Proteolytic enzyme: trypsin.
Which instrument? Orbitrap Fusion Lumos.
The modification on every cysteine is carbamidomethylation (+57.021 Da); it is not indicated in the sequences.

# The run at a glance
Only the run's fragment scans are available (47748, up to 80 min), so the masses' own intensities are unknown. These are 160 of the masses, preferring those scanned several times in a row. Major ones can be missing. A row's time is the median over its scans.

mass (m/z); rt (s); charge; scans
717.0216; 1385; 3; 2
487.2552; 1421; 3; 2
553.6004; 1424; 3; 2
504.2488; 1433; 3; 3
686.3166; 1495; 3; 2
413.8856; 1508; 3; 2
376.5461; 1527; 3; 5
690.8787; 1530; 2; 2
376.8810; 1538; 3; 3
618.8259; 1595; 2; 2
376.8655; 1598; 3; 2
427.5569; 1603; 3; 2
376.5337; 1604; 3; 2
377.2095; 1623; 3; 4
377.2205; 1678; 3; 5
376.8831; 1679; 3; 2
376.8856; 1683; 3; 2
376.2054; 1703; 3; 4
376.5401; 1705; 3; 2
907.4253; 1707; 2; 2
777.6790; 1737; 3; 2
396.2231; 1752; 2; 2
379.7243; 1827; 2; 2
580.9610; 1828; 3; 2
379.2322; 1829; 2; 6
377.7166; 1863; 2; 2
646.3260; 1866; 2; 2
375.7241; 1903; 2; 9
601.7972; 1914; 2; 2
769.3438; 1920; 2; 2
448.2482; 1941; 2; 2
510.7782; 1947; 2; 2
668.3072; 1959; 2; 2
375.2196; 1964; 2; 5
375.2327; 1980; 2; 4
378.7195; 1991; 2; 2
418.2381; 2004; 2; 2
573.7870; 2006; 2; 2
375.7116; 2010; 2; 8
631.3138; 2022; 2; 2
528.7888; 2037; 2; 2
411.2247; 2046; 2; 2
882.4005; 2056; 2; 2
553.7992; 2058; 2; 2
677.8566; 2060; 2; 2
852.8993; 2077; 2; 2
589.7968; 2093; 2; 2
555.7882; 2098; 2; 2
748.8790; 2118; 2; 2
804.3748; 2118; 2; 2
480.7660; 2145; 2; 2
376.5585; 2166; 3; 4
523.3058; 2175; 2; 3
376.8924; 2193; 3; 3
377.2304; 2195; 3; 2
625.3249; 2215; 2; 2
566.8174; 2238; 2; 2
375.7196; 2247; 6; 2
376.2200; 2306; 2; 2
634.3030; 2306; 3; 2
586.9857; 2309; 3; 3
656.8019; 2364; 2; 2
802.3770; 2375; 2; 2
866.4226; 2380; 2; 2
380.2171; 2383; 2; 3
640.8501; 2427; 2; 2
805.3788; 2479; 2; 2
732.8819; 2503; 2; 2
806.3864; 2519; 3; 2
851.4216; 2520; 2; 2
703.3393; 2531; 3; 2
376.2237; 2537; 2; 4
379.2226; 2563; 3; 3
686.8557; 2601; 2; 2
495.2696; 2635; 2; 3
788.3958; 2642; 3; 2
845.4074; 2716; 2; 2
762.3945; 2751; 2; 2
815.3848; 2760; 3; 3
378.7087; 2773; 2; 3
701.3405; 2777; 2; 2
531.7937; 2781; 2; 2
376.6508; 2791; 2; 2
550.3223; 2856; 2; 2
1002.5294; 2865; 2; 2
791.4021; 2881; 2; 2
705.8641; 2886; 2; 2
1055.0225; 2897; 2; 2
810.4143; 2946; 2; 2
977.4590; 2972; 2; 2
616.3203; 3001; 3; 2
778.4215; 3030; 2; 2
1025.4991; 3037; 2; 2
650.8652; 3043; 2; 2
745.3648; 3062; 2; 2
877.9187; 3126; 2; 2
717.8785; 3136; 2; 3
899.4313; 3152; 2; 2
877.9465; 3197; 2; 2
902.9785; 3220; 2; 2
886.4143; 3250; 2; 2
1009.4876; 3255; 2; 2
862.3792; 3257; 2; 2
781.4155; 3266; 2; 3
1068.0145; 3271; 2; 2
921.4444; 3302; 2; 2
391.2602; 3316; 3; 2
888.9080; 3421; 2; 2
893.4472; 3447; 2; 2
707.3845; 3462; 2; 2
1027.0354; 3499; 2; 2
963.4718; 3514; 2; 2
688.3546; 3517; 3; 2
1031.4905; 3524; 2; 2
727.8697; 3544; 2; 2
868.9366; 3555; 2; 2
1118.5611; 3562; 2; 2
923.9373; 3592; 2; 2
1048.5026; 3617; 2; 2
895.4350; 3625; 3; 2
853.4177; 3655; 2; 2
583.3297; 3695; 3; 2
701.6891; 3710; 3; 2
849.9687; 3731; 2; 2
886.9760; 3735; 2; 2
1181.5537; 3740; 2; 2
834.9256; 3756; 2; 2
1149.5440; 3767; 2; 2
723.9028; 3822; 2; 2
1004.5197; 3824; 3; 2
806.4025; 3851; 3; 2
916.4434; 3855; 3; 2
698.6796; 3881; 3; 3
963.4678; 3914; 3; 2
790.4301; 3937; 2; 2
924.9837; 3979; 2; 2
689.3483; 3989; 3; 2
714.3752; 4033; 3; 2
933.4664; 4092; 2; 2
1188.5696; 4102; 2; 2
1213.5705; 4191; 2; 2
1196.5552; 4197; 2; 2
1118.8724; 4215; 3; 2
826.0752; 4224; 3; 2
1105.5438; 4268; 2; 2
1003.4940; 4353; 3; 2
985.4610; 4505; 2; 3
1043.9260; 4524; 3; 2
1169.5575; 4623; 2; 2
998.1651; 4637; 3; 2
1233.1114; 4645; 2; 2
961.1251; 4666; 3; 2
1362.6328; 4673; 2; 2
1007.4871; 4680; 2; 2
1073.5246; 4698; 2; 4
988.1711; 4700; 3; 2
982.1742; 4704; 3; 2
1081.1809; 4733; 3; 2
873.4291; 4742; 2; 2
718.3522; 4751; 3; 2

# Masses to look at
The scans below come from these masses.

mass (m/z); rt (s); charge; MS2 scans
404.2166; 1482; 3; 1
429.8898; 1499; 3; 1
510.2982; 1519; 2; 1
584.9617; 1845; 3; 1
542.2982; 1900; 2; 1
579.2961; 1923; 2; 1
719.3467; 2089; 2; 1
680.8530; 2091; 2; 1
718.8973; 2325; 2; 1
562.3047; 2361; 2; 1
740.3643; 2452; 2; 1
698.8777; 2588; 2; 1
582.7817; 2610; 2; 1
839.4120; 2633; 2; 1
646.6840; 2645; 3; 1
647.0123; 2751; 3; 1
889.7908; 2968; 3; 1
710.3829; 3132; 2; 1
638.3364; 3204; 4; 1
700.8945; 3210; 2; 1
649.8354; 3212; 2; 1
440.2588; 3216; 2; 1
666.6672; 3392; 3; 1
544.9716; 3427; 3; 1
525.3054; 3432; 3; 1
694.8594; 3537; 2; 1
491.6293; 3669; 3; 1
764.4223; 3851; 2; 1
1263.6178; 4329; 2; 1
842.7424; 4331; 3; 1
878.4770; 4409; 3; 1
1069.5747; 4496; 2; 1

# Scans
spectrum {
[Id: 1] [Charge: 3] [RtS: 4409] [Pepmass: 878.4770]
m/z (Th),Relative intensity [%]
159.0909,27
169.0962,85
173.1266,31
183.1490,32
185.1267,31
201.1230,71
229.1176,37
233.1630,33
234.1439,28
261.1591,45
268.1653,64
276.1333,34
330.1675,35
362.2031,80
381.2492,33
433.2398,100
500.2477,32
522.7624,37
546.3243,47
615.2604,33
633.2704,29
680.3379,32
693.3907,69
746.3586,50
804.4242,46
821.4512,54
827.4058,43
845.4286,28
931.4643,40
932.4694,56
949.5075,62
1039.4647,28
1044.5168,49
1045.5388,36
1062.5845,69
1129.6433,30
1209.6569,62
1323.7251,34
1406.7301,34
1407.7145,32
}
Assigned peaks:
169.0962	internal AP
173.1266	a2
185.1267	internal LA
201.1230	b2
229.1176	internal DL
233.1630	internal LF-CO
261.1591	internal LF
268.1653	internal PAV
276.1333	internal QF
330.1675	internal TDL
362.2031	y3
381.2492	internal PAVL
433.2398	y4
546.3243	y5
615.2604	b6-H2O
633.2704	b6
693.3907	y6
746.3586	b7
804.4242	y7-NH3
821.4512	y7
827.4058	b8-H2O
845.4286	b8
949.5075	y8
1044.5168	b10
1062.5845	y9
1209.6569	y10
Sequences that fit:
#1 ISSETDLVQAPAVLFLQQFLASQK, almost certain, 99%

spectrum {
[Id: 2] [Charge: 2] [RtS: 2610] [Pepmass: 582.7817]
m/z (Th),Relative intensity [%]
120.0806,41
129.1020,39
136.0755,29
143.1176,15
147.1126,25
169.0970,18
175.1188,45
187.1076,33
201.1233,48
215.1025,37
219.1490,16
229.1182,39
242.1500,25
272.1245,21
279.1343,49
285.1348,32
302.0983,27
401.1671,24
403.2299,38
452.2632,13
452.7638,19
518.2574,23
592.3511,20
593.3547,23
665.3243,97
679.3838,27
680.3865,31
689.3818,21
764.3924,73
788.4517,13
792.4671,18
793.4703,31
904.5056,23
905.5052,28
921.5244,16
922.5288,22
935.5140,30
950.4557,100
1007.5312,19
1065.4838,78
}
Assigned peaks:
120.0806	imm. F
175.1188	y1
187.1076	a2
201.1233	internal EV-CO
215.1025	b2
229.1182	internal EV
272.1245	b3
302.0983	internal N(+0.98)GE
401.1671	b4
403.2299	y3
518.2574	y4
665.3243	y5
764.3924	y6
950.4557	y8
1065.4838	y9
Sequences that fit:
#1 VN(+0.98)GEVFDLDR, almost certain, 99%

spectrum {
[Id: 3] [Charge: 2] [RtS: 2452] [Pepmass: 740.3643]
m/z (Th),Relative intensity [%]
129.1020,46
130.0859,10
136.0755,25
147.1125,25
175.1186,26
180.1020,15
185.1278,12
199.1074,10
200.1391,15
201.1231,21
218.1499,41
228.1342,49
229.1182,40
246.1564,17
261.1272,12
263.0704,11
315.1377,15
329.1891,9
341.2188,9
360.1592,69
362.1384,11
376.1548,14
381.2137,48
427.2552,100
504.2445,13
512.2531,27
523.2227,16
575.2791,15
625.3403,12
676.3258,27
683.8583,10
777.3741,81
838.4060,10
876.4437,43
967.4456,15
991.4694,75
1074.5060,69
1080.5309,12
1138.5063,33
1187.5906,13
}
Assigned peaks:
175.1186	y1
200.1391	a3
228.1342	b3
246.1564	y2
341.2188	b4
362.1384	internal M(+15.99)DV
376.1548	internal IM(+15.99)D
504.2445	y4
575.2791	y5
676.3258	y6
777.3741	y7
876.4437	y8
991.4694	y9
1074.5060	y10-CH4SO
1138.5063	y10
1187.5906	y11-CH4SO
Sequences that fit:
#1 GGIIM(+15.99)DVTTAEEAR with an M+1 precursor, almost certain, 99%

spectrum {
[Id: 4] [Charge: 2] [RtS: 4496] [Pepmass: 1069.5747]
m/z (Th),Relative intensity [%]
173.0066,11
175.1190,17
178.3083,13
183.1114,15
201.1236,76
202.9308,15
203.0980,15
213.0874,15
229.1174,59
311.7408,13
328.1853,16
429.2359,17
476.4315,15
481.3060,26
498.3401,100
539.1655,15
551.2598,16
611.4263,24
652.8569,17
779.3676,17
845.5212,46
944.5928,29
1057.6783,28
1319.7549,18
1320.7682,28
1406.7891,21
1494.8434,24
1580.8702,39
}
Assigned peaks:
175.1190	y1
201.1236	a2
229.1174	b2
328.1853	b3
429.2359	b4
481.3060	y4-NH3
498.3401	y4
611.4263	y5
845.5212	y7
944.5928	y8
1057.6783	y9
1319.7549	y11
1320.7682	y11 isotope
1406.7891	y12
1580.8702	y14
Sequences that fit:
#1 DIVTESSSFDLVSFIPLLR, almost certain, 99%

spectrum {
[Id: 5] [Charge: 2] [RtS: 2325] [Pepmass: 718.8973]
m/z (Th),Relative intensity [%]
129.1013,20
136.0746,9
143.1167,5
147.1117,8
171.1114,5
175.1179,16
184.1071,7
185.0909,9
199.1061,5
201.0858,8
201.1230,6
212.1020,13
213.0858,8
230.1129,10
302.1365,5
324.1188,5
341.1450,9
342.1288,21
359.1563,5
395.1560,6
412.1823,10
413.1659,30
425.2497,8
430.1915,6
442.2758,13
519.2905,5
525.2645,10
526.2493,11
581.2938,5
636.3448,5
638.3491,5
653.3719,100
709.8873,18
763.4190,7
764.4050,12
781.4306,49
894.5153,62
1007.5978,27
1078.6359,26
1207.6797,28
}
Assigned peaks:
143.1167	internal GI-CO
171.1114	internal GI
175.1179	y1
201.0858	internal EA
212.1020	b2-H2O
213.0858	b2-NH3
230.1129	b2
302.1365	internal TEA
341.1450	b3-H2O
342.1288	b3-NH3
359.1563	b3
412.1823	b4-H2O
413.1659	b4-NH3
425.2497	y4-NH3
430.1915	b4
442.2758	y4
525.2645	b5-H2O
526.2493	b5-NH3
636.3448	y6-NH3
638.3491	b6-H2O
653.3719	y6
709.8873	prec-H2O^2
764.4050	y7-NH3
781.4306	y7
894.5153	y8
1007.5978	y9
1078.6359	y10
1207.6797	y11
Sequences that fit:
#1 QTEALLQPNPGIR, almost certain, 99%

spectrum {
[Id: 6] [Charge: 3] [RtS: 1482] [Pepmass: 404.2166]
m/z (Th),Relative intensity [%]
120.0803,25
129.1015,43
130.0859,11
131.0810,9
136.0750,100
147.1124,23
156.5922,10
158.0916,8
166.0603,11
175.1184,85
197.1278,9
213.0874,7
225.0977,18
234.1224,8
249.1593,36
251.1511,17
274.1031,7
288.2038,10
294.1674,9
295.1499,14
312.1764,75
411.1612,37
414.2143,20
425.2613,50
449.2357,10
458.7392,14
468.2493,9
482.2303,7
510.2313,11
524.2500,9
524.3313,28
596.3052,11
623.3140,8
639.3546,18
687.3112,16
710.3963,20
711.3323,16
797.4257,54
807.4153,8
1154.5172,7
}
Assigned peaks:
136.0750	imm. Y
156.5922	y2^2
158.0916	y1-NH3
175.1184	y1
225.0977	internal HS
249.1593	a2
251.1511	internal IH
274.1031	internal SAN(+0.98)
294.1674	y2-H2O
295.1499	y2-NH3
312.1764	y2
411.1612	internal HSAN(+0.98)
414.2143	b3
425.2613	y3
458.7392	y8-H2O^2
524.3313	y4
639.3546	y5
687.3112	b6
710.3963	y6
797.4257	y7
Sequences that fit:
#1 YIHSAN(+0.98)VLHR, almost certain, 99%

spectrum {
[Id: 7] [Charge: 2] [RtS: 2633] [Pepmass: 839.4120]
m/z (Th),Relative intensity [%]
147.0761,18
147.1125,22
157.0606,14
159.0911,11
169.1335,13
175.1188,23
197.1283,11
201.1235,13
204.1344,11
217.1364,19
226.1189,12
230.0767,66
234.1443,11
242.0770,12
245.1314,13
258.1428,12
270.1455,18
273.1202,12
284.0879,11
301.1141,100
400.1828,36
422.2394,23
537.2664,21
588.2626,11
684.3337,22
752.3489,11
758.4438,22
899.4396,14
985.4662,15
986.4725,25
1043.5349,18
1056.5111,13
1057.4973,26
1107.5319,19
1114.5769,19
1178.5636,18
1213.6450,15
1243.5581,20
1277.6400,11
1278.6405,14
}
Assigned peaks:
147.1125	y1
201.1235	internal LS
230.0767	b2
234.1443	y2
273.1202	a3
284.0879	b3-NH3
301.1141	b3
400.1828	b4
684.3337	b8
752.3489	y6
1043.5349	y11-CH4SO
1107.5319	y11
1114.5769	y12-CH4SO
1178.5636	y12
1213.6450	y13-CH4SO
1277.6400	y13
1278.6405	y13 isotope
Sequences that fit:
#1 NDAVVAGGGAIEM(+15.99)ELSK with an M+1 precursor, almost certain, 99%

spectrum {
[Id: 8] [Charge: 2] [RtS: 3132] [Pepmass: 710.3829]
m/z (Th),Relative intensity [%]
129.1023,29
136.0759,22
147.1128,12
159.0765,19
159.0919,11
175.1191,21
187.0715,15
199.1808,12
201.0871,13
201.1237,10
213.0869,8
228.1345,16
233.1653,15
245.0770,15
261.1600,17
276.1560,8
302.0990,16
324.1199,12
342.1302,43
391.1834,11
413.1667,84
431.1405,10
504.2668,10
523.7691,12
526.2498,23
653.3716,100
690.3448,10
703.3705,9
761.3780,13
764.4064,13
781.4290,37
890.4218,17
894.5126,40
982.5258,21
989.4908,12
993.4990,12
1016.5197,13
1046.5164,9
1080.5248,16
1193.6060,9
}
Against scan 5, the neutral mass is about 17.03 Da lighter. Recurring here: scan 5's y1, y6, y7 and y8. Shifted by that mass: that scan's b2 to 213.0869, b3 to 342.1302, b4 to 413.1667.
Assigned peaks:
175.1191	y1
201.0871	internal EA
213.0869	b2
324.1199	b3-H2O
342.1302	b3
413.1667	b4
526.2498	b5
653.3716	y6
764.4064	y7-NH3
781.4290	y7
894.5126	y8
Sequences that fit:
#1 (-17.03)-QTEALLQPNPGIR, almost certain, 99%

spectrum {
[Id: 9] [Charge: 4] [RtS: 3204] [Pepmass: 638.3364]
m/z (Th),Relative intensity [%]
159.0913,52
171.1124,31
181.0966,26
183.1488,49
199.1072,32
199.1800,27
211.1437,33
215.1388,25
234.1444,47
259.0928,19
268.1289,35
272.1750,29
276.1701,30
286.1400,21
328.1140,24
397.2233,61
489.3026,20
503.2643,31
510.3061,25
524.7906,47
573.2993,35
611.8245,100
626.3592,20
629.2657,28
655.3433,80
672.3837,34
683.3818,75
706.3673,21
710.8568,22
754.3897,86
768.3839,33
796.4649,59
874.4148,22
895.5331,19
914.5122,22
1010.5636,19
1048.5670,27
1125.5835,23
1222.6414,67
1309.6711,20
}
Assigned peaks:
159.0913	imm. W
171.1124	internal LG
181.0966	internal PT-H2O
199.1072	internal PT
234.1444	y2
259.0928	internal EE
268.1289	internal PTS-H2O
272.1750	b2-H2O
286.1400	internal PTS
328.1140	internal PDD
489.3026	y5
503.2643	y15^3
611.8245	y12^2
626.3592	y6
655.3433	y13^2
672.3837	b5
683.3818	y7
754.3897	y15^2
796.4649	y8
895.5331	y9
914.5122	b7
1010.5636	y10
1125.5835	y11
1222.6414	y12
1309.6711	y13
Sequences that fit:
#1 FK(+14.02)PVWIEEPTSPDDVLGHAAISK, about even, 40%
#2 FKPVWIE(+14.02)EPTSPDDVLGHAAISK, less likely, 20%
#3 something else, about even, 40%

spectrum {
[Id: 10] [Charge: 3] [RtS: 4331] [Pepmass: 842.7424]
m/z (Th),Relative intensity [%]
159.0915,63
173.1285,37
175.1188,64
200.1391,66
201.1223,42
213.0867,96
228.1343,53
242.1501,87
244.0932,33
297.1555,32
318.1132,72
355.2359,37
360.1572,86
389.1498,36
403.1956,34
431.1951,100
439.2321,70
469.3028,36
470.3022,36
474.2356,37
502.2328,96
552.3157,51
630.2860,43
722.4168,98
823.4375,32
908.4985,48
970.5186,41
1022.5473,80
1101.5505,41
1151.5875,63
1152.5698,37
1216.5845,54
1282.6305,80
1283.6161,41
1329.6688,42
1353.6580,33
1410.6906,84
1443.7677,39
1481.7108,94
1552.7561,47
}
Assigned peaks:
159.0915	imm. W
175.1188	y1
213.0867	internal PD
244.0932	internal EN
318.1132	b3
360.1572	internal DMI
389.1498	internal GAME
431.1951	b4
439.2321	y3
474.2356	a5
502.2328	b5
552.3157	y4
722.4168	y6
908.4985	y7
1022.5473	y8
1151.5875	y9
1282.6305	y10
1353.6580	y11
1410.6906	y12
1481.7108	y13
1552.7561	y14
Sequences that fit:
#1 ADMIAIPDFAAGAMENWGLITYR, almost certain, 99%

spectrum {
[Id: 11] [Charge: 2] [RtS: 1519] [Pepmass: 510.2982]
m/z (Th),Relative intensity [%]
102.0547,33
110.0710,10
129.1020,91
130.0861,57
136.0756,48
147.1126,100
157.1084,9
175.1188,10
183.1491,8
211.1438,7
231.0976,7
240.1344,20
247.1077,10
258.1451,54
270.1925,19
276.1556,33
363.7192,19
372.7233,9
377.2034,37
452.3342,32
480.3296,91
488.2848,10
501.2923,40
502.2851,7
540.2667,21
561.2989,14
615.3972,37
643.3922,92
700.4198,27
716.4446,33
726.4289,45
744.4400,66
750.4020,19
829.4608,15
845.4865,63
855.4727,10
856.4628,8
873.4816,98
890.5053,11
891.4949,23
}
Assigned peaks: no assignments
Sequences that fit: unknown

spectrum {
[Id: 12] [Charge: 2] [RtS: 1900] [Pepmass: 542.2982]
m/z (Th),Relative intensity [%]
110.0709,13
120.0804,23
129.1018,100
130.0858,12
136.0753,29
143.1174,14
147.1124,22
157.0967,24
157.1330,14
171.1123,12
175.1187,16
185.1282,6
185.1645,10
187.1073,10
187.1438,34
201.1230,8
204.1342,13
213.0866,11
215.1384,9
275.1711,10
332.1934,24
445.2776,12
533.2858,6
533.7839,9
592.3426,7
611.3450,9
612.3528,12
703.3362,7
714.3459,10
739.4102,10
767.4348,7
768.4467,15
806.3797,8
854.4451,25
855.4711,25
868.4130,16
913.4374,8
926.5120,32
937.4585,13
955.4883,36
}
Assigned peaks:
120.0804	imm. F
129.1018	y1-H2O
130.0858	y1-NH3
147.1124	y1
187.1073	y2-NH3
204.1342	y2
275.1711	y3
332.1934	y4
445.2776	y5
533.2858	prec-H2O^2
533.7839	prec-NH3^2
592.3426	y6
739.4102	y7
854.4451	y8
955.4883	y9
Sequences that fit:
#1 KTDFFIGAGK, almost certain, 99%

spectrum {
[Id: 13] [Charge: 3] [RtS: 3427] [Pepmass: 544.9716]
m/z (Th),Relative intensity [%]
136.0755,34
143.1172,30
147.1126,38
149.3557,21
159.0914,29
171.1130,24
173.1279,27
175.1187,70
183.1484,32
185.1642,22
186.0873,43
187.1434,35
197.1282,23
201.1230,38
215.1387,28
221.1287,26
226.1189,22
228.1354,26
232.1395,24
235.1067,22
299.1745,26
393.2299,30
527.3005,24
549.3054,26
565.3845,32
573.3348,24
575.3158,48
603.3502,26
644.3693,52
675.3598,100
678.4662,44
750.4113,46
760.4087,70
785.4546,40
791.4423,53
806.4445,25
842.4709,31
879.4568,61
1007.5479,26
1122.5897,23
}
Assigned peaks:
143.1172	a2
171.1130	b2
175.1187	y1
228.1354	internal GIG
603.3502	y5
675.3598	y12^2
750.4113	y6
760.4087	y14^2
879.4568	y7
1007.5479	y8
1122.5897	y9
Sequences that fit:
#1 LGIGGLDKEFSN(+0.98)IIR, highly likely, 90%

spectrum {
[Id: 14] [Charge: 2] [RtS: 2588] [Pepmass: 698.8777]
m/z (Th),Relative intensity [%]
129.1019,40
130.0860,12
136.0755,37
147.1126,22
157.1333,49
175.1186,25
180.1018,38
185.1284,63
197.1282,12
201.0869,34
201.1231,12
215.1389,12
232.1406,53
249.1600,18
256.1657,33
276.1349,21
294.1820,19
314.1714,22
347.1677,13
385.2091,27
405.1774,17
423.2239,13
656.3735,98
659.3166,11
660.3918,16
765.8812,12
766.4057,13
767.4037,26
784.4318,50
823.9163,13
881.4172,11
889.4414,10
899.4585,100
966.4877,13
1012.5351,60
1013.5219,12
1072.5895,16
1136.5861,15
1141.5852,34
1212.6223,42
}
Assigned peaks:
157.1333	a2
175.1186	y1
185.1284	b2
201.0869	internal AE
232.1406	y2
256.1657	b3
314.1714	internal LAE
347.1677	y3
385.2091	b4
656.3735	y6
767.4037	y7-NH3
784.4318	y7
899.4585	y8
1012.5351	y9
1141.5852	y10
1212.6223	y11
Sequences that fit:
#1 ALAEIDQPLVN(+0.98)GR, almost certain, 99%

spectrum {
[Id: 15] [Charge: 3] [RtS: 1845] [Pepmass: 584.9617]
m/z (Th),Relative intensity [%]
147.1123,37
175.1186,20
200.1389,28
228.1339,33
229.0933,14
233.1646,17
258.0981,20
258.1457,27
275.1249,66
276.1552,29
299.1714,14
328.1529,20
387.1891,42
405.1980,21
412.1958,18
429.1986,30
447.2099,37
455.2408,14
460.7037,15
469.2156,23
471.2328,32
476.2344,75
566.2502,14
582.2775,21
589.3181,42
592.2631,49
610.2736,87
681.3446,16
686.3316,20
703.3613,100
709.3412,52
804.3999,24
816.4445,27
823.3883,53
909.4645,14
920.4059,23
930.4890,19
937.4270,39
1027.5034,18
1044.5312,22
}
Assigned peaks:
147.1123	y1
200.1389	internal NL-CO
228.1339	internal NL
229.0933	internal NN
258.1457	y2-H2O
275.1249	b2
276.1552	y2
299.1714	internal NIA
328.1529	b3-H2O
387.1891	y3-H2O
405.1980	y3
412.1958	b7^2
429.1986	b4-H2O
447.2099	b4
460.7037	b8-NH3^2
469.2156	b8^2
476.2344	y4
582.2775	a5
589.3181	y5
592.2631	b5-H2O
610.2736	b5
681.3446	a6
686.3316	y6-NH3
703.3613	y6
709.3412	b6
816.4445	y7
823.3883	b7
920.4059	b8-NH3
930.4890	y8
937.4270	b8
1027.5034	y9-NH3
1044.5312	y9
Sequences that fit:
#1 HHATYVNNLNIAEEK, almost certain, 99%

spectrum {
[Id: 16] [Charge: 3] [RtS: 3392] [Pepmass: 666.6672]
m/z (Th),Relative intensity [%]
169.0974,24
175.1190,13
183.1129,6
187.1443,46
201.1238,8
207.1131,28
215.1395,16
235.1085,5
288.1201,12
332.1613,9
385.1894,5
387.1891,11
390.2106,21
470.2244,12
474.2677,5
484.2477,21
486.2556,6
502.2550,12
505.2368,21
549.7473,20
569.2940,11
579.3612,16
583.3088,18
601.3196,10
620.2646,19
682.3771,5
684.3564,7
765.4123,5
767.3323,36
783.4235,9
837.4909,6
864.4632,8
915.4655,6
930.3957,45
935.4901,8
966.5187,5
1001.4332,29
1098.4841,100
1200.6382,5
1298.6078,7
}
Assigned peaks:
169.0974	internal PA
175.1190	y1
183.1129	internal VT-H2O
187.1443	a2
201.1238	internal VT
207.1131	internal AY-CO
215.1395	b2
235.1085	internal AY
288.1201	internal TDA
332.1613	internal PAY
387.1891	internal TDAV
390.2106	y3
502.2550	b5
505.2368	y4
549.7473	y9^2
583.3088	b6-H2O
601.3196	b6
620.2646	y5
682.3771	b7-H2O
767.3323	y6
783.4235	b8-H2O
930.3957	y7
1001.4332	y8
1098.4841	y9
1298.6078	y11
Sequences that fit:
#1 TITDAVVTVPAYFN(+0.98)DSQR, almost certain, 99%

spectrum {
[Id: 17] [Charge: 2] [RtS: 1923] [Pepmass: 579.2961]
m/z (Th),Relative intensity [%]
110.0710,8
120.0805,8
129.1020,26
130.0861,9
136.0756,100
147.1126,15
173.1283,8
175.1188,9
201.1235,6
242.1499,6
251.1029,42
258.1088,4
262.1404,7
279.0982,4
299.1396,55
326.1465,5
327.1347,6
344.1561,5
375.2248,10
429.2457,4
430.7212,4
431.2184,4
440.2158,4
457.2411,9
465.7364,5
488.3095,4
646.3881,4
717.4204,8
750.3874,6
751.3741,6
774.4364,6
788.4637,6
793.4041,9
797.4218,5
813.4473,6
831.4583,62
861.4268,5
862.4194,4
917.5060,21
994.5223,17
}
Assigned peaks:
129.1020	y1-H2O
130.0861	y1-NH3
136.0756	imm. Y
147.1126	y1
242.1499	internal QI
262.1404	y2
299.1396	a2
327.1347	b2
344.1561	internal GGTQ
375.2248	y3
488.3095	y4
717.4204	y6
774.4364	y7
813.4473	y8-H2O
831.4583	y8
994.5223	y9
Sequences that fit:
#1 YYGGTQIIDK, almost certain, 99%

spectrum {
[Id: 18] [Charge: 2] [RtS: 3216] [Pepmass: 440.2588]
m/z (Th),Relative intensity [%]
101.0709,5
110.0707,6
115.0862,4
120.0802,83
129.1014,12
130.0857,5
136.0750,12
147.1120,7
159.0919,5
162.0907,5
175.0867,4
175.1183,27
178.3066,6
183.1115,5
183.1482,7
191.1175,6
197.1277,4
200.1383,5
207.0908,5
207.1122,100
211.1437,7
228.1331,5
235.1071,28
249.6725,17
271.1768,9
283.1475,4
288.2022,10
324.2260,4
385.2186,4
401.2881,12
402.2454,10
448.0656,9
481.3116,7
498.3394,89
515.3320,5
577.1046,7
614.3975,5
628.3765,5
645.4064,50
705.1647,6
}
Assigned peaks:
120.0802	imm. F
175.1183	y1
183.1482	internal PL-CO
207.1122	a2
211.1437	internal PL
235.1071	b2
249.6725	y4^2
271.1768	y2-NH3
288.2022	y2
324.2260	internal PLL
401.2881	y3
481.3116	y4-NH3
498.3394	y4
628.3765	y5-NH3
645.4064	y5
Sequences that fit:
#1 SFFPLLR, more likely than not, 80%
#2 something else, less likely, 20%

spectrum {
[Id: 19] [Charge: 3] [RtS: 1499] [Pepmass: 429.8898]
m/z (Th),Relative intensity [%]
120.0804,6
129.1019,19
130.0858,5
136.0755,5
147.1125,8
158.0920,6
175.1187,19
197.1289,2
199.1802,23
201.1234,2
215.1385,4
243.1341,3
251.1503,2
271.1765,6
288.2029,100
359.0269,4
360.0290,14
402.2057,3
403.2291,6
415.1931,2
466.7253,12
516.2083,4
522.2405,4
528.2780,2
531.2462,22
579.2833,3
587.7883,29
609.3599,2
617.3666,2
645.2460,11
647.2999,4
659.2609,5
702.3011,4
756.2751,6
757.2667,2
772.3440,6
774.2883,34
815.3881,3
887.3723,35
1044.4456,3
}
Assigned peaks:
158.0920	y1-NH3
175.1187	y1
199.1802	a2
215.1385	internal IE-CO
243.1341	internal IE
271.1765	y2-NH3
288.2029	y2
402.2057	y6^2
403.2291	y3
415.1931	internal EER
466.7253	y7^2
516.2083	internal REDD
522.2405	y8-H2O^2
528.2780	internal IEER
531.2462	y8^2
587.7883	y9^2
647.2999	y5
Sequences that fit:
#1 IIEEREDDLR, almost certain, 99%

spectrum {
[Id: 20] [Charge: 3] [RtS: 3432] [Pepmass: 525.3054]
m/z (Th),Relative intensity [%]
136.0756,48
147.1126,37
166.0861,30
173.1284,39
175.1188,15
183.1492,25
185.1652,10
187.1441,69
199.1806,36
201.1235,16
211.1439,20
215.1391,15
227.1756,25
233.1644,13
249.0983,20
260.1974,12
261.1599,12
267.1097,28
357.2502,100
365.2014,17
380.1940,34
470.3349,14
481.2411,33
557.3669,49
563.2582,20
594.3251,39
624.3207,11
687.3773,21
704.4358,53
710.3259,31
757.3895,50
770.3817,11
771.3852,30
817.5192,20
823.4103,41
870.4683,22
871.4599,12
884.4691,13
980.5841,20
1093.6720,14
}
Assigned peaks:
136.0756	imm. Y
147.1126	y1
173.1284	internal SL-CO
183.1492	internal LP-CO
187.1441	a2
201.1235	internal SL
211.1439	internal LP
215.1391	b2
233.1644	internal LF-CO
249.0983	internal EH-H2O
260.1974	y2
261.1599	internal LF
267.1097	internal EH
357.2502	y3
380.1940	internal LEH
470.3349	y4
481.2411	b4
557.3669	y5
594.3251	b5
704.4358	y6
757.3895	b6
817.5192	y7
870.4683	b7
980.5841	y8
1093.6720	y9
Sequences that fit:
#1 TLEHIYLFSLPIK, almost certain, 99%

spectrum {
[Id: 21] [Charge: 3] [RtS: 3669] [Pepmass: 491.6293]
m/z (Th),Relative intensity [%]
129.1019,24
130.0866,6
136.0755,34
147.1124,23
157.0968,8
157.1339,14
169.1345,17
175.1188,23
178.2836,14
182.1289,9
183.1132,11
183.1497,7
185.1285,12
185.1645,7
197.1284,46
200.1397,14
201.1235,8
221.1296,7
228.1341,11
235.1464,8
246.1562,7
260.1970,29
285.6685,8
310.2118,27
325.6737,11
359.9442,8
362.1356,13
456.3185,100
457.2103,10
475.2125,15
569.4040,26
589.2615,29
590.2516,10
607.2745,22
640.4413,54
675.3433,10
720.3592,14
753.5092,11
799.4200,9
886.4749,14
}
Assigned peaks:
129.1019	y1-H2O
130.0866	y1-NH3
136.0755	imm. Y
147.1124	y1
157.1339	internal LA-CO
169.1345	internal PV-CO
185.1285	internal LA
197.1284	internal PV
200.1397	a2
228.1341	b2
260.1970	y2
310.2118	internal IPV
456.3185	y4
475.2125	b4-NH3
569.4040	y5
589.2615	b5-H2O
590.2516	b5-NH3
607.2745	b5
640.4413	y6
720.3592	b6
886.4749	b8-H2O
Sequences that fit:
#1 QVYTDLLAIPVIK, almost certain, 99%

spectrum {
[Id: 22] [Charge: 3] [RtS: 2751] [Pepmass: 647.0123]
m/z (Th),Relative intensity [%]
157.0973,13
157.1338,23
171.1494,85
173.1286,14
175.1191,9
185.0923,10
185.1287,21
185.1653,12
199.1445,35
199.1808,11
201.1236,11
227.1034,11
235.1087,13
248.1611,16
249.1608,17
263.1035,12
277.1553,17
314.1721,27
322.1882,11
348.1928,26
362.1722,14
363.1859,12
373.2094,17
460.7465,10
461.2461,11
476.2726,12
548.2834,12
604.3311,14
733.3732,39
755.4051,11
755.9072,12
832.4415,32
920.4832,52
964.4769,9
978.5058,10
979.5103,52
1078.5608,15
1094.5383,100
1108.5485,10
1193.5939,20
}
Assigned peaks:
157.1338	a2
185.1287	b2
314.1721	internal ELA
322.1882	internal LAH
348.1928	b3
373.2094	y3
460.7465	y8^2
461.2461	y8^2 isotope
548.2834	internal PELAH
832.4415	b16^2
920.4832	y8
1078.5608	y10
1193.5939	y11
Sequences that fit:
#1 ALYLIATN(+0.98)GTPELAHPEK, highly likely, 90%

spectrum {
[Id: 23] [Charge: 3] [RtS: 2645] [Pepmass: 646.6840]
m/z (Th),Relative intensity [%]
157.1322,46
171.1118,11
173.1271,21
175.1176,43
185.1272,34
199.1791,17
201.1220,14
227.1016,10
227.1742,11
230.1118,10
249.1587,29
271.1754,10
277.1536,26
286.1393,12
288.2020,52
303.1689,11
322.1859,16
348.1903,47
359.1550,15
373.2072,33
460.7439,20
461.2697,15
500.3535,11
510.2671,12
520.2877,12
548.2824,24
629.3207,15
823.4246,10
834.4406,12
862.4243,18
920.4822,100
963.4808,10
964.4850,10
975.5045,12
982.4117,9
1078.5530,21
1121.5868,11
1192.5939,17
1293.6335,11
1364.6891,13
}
Against scan 22, the neutral mass is about 0.98 Da lighter. Shared peaks include that scan's b2, b3, y3, y8, y8^2 and y10. Moved by the same mass: scan 22's y11 to 1192.5939.
Assigned peaks:
157.1322	a2
185.1272	b2
199.1791	internal LI-CO
227.1016	internal PE
227.1742	internal LI
249.1587	internal LY-CO
277.1536	internal LY
322.1859	internal LAH
348.1903	b3
373.2072	y3
460.7439	y8^2
461.2697	b4
510.2671	y4
548.2824	internal PELAH
823.4246	y7
920.4822	y8
1078.5530	y10
1192.5939	y11
1293.6335	y12
1364.6891	y13
Sequences that fit:
#1 ALYLIATNGTPELAHPEK, almost certain, 99%

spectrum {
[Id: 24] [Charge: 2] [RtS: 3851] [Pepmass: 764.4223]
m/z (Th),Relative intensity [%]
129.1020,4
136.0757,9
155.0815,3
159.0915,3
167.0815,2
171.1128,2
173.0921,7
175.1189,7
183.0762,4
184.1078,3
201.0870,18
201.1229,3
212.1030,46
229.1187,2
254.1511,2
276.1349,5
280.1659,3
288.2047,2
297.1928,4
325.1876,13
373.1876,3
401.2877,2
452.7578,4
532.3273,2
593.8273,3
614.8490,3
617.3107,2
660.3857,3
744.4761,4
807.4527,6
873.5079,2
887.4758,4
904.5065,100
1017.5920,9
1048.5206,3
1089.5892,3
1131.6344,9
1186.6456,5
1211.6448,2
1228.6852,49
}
Assigned peaks:
171.1128	internal AV
173.0921	a2
175.1189	y1
183.0762	b2-H2O
184.1078	internal PN-CO
201.0870	b2
212.1030	internal PN
276.1349	internal FQ
288.2047	y2
325.1876	internal PNI
373.1876	internal PFQ
401.2877	y3
452.7578	y7^2
532.3273	y4
614.8490	y10^2
617.3107	internal PFQML
660.3857	y5
807.4527	y6
887.4758	y7-NH3
904.5065	y7
1017.5920	y8
1131.6344	y9
1228.6852	y10
Sequences that fit:
#1 EAVPNIPFQMLLR, almost certain, 99%

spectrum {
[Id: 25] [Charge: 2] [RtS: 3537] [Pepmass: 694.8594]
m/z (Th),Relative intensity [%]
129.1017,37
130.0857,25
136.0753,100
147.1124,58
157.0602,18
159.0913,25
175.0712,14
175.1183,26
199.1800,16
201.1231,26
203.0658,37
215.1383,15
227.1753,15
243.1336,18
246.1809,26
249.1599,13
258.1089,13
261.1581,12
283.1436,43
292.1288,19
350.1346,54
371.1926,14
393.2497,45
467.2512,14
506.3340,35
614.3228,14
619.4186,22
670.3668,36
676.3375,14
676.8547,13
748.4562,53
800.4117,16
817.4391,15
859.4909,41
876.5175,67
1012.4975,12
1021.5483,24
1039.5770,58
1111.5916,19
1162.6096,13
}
Assigned peaks:
129.1017	y1-H2O
130.0857	y1-NH3
136.0753	imm. Y
147.1124	y1
175.0712	a2
199.1800	internal IL-CO
203.0658	b2
215.1383	internal EI-CO
227.1753	internal IL
243.1336	internal EI
246.1809	y2
258.1089	internal QE
261.1581	internal LF
292.1288	internal YQ
350.1346	b3
371.1926	internal QEI
393.2497	y3
506.3340	y4
619.4186	y5
748.4562	y6
859.4909	y7-NH3
876.5175	y7
1039.5770	y8
Sequences that fit:
#1 SDFYQEILFVK, almost certain, 99%

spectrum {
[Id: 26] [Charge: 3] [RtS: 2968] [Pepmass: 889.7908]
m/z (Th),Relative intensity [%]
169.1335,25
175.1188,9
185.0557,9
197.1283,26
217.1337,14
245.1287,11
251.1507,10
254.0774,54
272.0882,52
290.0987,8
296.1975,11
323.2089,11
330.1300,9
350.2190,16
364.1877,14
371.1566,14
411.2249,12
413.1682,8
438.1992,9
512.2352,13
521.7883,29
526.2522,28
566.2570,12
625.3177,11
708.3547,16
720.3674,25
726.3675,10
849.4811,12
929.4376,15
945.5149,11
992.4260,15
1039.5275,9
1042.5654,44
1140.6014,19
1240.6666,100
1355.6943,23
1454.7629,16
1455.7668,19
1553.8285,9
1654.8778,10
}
Assigned peaks:
169.1335	internal PV-CO
175.1188	y1
185.0557	b2-H2O
197.1283	internal PV
272.0882	b3-H2O
290.0987	b3
323.2089	internal PPK
330.1300	internal N(+0.98)DV
521.7883	y9^2
720.3674	y6
945.5149	y8
1042.5654	y9
1240.6666	y11
1355.6943	y12
Sequences that fit:
#1 DSSIPVAN(+0.98)DVTVIDPTPPKPSYPTR, more likely than not, 80%
#2 DSSIPVANDVTVIDPTPPKPSYPTR with an M+1 precursor, less likely, 5%

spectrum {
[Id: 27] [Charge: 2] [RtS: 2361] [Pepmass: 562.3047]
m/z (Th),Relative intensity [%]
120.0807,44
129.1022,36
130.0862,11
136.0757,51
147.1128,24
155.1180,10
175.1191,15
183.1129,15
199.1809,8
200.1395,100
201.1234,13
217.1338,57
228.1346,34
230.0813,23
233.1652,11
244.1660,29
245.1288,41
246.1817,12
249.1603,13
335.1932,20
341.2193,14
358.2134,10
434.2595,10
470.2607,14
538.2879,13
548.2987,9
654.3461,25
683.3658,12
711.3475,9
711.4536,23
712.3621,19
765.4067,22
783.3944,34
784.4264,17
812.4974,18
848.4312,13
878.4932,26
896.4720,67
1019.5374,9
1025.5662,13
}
Assigned peaks:
129.1022	y1-H2O
130.0862	y1-NH3
136.0757	imm. Y
147.1128	y1
200.1395	a2
228.1346	b2
335.1932	y3
341.2193	b3
434.2595	y4
470.2607	b4
654.3461	y6
783.3944	y7
896.4720	y8
Sequences that fit:
#1 NILEGYVSTK, almost certain, 99%

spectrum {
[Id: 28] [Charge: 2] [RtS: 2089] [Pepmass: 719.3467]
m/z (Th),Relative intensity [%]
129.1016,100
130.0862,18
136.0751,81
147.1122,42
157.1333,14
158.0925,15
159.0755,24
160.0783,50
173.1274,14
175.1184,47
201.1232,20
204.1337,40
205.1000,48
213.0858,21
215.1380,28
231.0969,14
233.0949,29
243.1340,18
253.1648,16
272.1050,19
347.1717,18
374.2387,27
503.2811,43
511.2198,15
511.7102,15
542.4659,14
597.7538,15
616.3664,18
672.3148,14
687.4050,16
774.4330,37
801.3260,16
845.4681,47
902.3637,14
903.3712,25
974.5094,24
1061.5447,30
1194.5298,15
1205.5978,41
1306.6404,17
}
Assigned peaks:
129.1016	y1-H2O
130.0862	y1-NH3
147.1122	y1
159.0755	internal TG
204.1337	y2
205.1000	a2
215.1380	internal IE-CO
233.0949	b2
243.1340	internal IE
272.1050	b3-H2O
374.2387	y4
503.2811	y5
616.3664	y6
687.4050	y7
774.4330	y8
845.4681	y9
974.5094	y10
1061.5447	y11
1205.5978	y13
1306.6404	y14
Sequences that fit:
#1 MTGSSEASAIEAVGK, almost certain, 99%

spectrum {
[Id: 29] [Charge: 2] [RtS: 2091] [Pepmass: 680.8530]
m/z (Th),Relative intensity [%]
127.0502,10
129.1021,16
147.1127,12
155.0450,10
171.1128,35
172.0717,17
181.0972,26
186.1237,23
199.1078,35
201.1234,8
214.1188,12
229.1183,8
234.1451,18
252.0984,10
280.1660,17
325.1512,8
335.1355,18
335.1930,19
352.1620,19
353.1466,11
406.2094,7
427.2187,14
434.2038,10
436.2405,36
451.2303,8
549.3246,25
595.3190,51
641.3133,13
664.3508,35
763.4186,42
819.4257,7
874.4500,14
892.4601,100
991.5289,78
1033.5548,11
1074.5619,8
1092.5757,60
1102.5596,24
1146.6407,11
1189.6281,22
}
Assigned peaks: no assignments
Sequences that fit: unassigned

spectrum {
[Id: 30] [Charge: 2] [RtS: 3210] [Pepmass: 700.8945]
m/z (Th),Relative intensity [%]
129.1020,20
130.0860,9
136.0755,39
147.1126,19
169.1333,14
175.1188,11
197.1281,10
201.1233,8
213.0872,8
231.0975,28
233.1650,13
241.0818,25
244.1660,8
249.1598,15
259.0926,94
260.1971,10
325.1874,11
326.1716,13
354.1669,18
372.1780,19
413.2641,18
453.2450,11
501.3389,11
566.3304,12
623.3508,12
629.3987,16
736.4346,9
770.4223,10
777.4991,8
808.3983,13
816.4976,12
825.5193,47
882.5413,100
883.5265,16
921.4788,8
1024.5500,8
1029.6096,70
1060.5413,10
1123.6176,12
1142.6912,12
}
Assigned peaks:
129.1020	y1-H2O
130.0860	y1-NH3
147.1126	y1
169.1333	internal PV-CO
197.1281	internal PV
231.0975	a2
241.0818	b2-H2O
259.0926	b2
260.1971	y2
325.1874	internal PVQ
354.1669	b3-H2O
372.1780	b3
413.2641	y7^2
453.2450	internal PVQQ
501.3389	y4
566.3304	internal PVQQI
629.3987	y5
825.5193	y7
882.5413	y8
1029.6096	y9
1142.6912	y10
Sequences that fit:
#1 EEIFGPVQQIIK, more likely than not, 75%
#2 EEIFGPVQQLIK, less likely, 20%

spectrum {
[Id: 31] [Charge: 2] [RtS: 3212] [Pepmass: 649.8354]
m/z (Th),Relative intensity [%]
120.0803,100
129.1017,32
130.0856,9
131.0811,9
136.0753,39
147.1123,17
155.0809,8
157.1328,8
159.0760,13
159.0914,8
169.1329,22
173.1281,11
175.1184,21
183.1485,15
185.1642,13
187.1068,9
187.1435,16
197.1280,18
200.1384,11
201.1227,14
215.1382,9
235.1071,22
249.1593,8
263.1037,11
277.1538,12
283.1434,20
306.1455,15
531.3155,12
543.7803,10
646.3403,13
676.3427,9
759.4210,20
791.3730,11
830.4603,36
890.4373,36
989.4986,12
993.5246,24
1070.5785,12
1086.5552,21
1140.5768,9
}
Assigned peaks:
120.0803	imm. F
129.1017	y1-H2O
130.0856	y1-NH3
131.0811	a2
136.0753	imm. Y
147.1123	y1
159.0760	b2
235.1071	internal YA
306.1455	b3
531.3155	y5
646.3403	y6
759.4210	y7
830.4603	y8
993.5246	y9
Sequences that fit:
#1 SAFYALDGLVDK, almost certain, 99%

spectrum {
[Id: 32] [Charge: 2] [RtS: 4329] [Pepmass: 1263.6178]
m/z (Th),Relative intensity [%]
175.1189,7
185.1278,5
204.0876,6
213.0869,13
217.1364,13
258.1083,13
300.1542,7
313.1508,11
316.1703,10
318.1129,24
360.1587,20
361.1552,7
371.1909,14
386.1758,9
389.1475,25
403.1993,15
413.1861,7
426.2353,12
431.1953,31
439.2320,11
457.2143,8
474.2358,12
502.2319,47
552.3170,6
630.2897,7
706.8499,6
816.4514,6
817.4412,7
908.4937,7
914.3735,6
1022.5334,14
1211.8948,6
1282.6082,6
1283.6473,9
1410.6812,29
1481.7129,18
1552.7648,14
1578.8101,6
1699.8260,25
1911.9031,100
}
The same neutral mass as scan 10, at another charge and at about the same time. Recurring here: scan 10's y3, y4, y7, y8, y10, y12, y13 and y14.
Assigned peaks:
175.1189	y1
185.1278	internal IA
213.0869	internal PD
316.1703	internal MIA
318.1129	b3
360.1587	internal DMI
389.1475	internal GAME
403.1993	a4
413.1861	b4-H2O
431.1953	b4
439.2320	y3
474.2358	a5
502.2319	b5
552.3170	y4
908.4937	y7
1022.5334	y8
1282.6082	y10
1410.6812	y12
1481.7129	y13
1552.7648	y14
1699.8260	y15
1911.9031	y17
Sequences that fit:
#1 ADMIAIPDFAAGAMENWGLITYR, almost certain, 99%

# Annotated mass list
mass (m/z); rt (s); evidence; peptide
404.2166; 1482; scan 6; YIHSAN(+0.98)VLHR
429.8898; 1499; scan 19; IIEEREDDLR
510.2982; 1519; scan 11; no label
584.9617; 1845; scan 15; HHATYVNNLNIAEEK
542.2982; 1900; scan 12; KTDFFIGAGK
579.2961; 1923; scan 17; YYGGTQIIDK
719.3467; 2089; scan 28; MTGSSEASAIEAVGK
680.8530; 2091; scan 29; no label
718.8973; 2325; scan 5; QTEALLQPNPGIR
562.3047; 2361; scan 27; NILEGYVSTK
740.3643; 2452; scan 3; GGIIM(+15.99)DVTTAEEAR with an M+1 precursor
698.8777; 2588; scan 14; ALAEIDQPLVN(+0.98)GR
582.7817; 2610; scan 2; VN(+0.98)GEVFDLDR
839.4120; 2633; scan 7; NDAVVAGGGAIEM(+15.99)ELSK with an M+1 precursor
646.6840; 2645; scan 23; ALYLIATNGTPELAHPEK
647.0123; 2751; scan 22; ALYLIATN(+0.98)GTPELAHPEK
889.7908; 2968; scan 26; DSSIPVAN(+0.98)DVTVIDPTPPKPSYPTR (uncertain)
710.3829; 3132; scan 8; (-17.03)-QTEALLQPNPGIR
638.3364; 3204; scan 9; FK(+14.02)PVWIEEPTSPDDVLGHAAISK (only a guess)
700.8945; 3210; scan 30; EEIFGPVQQIIK (I or L uncertain)
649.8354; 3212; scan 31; SAFYALDGLVDK
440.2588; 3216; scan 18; SFFPLLR (uncertain)
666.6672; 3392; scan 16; TITDAVVTVPAYFN(+0.98)DSQR
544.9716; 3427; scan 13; LGIGGLDKEFSN(+0.98)IIR
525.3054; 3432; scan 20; TLEHIYLFSLPIK
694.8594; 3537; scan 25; SDFYQEILFVK
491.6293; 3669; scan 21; QVYTDLLAIPVIK
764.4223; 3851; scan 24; EAVPNIPFQMLLR
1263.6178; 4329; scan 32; ADMIAIPDFAAGAMENWGLITYR
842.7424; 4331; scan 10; ADMIAIPDFAAGAMENWGLITYR
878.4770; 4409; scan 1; ISSETDLVQAPAVLFLQQFLASQK
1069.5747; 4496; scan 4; DIVTESSSFDLVSFIPLLR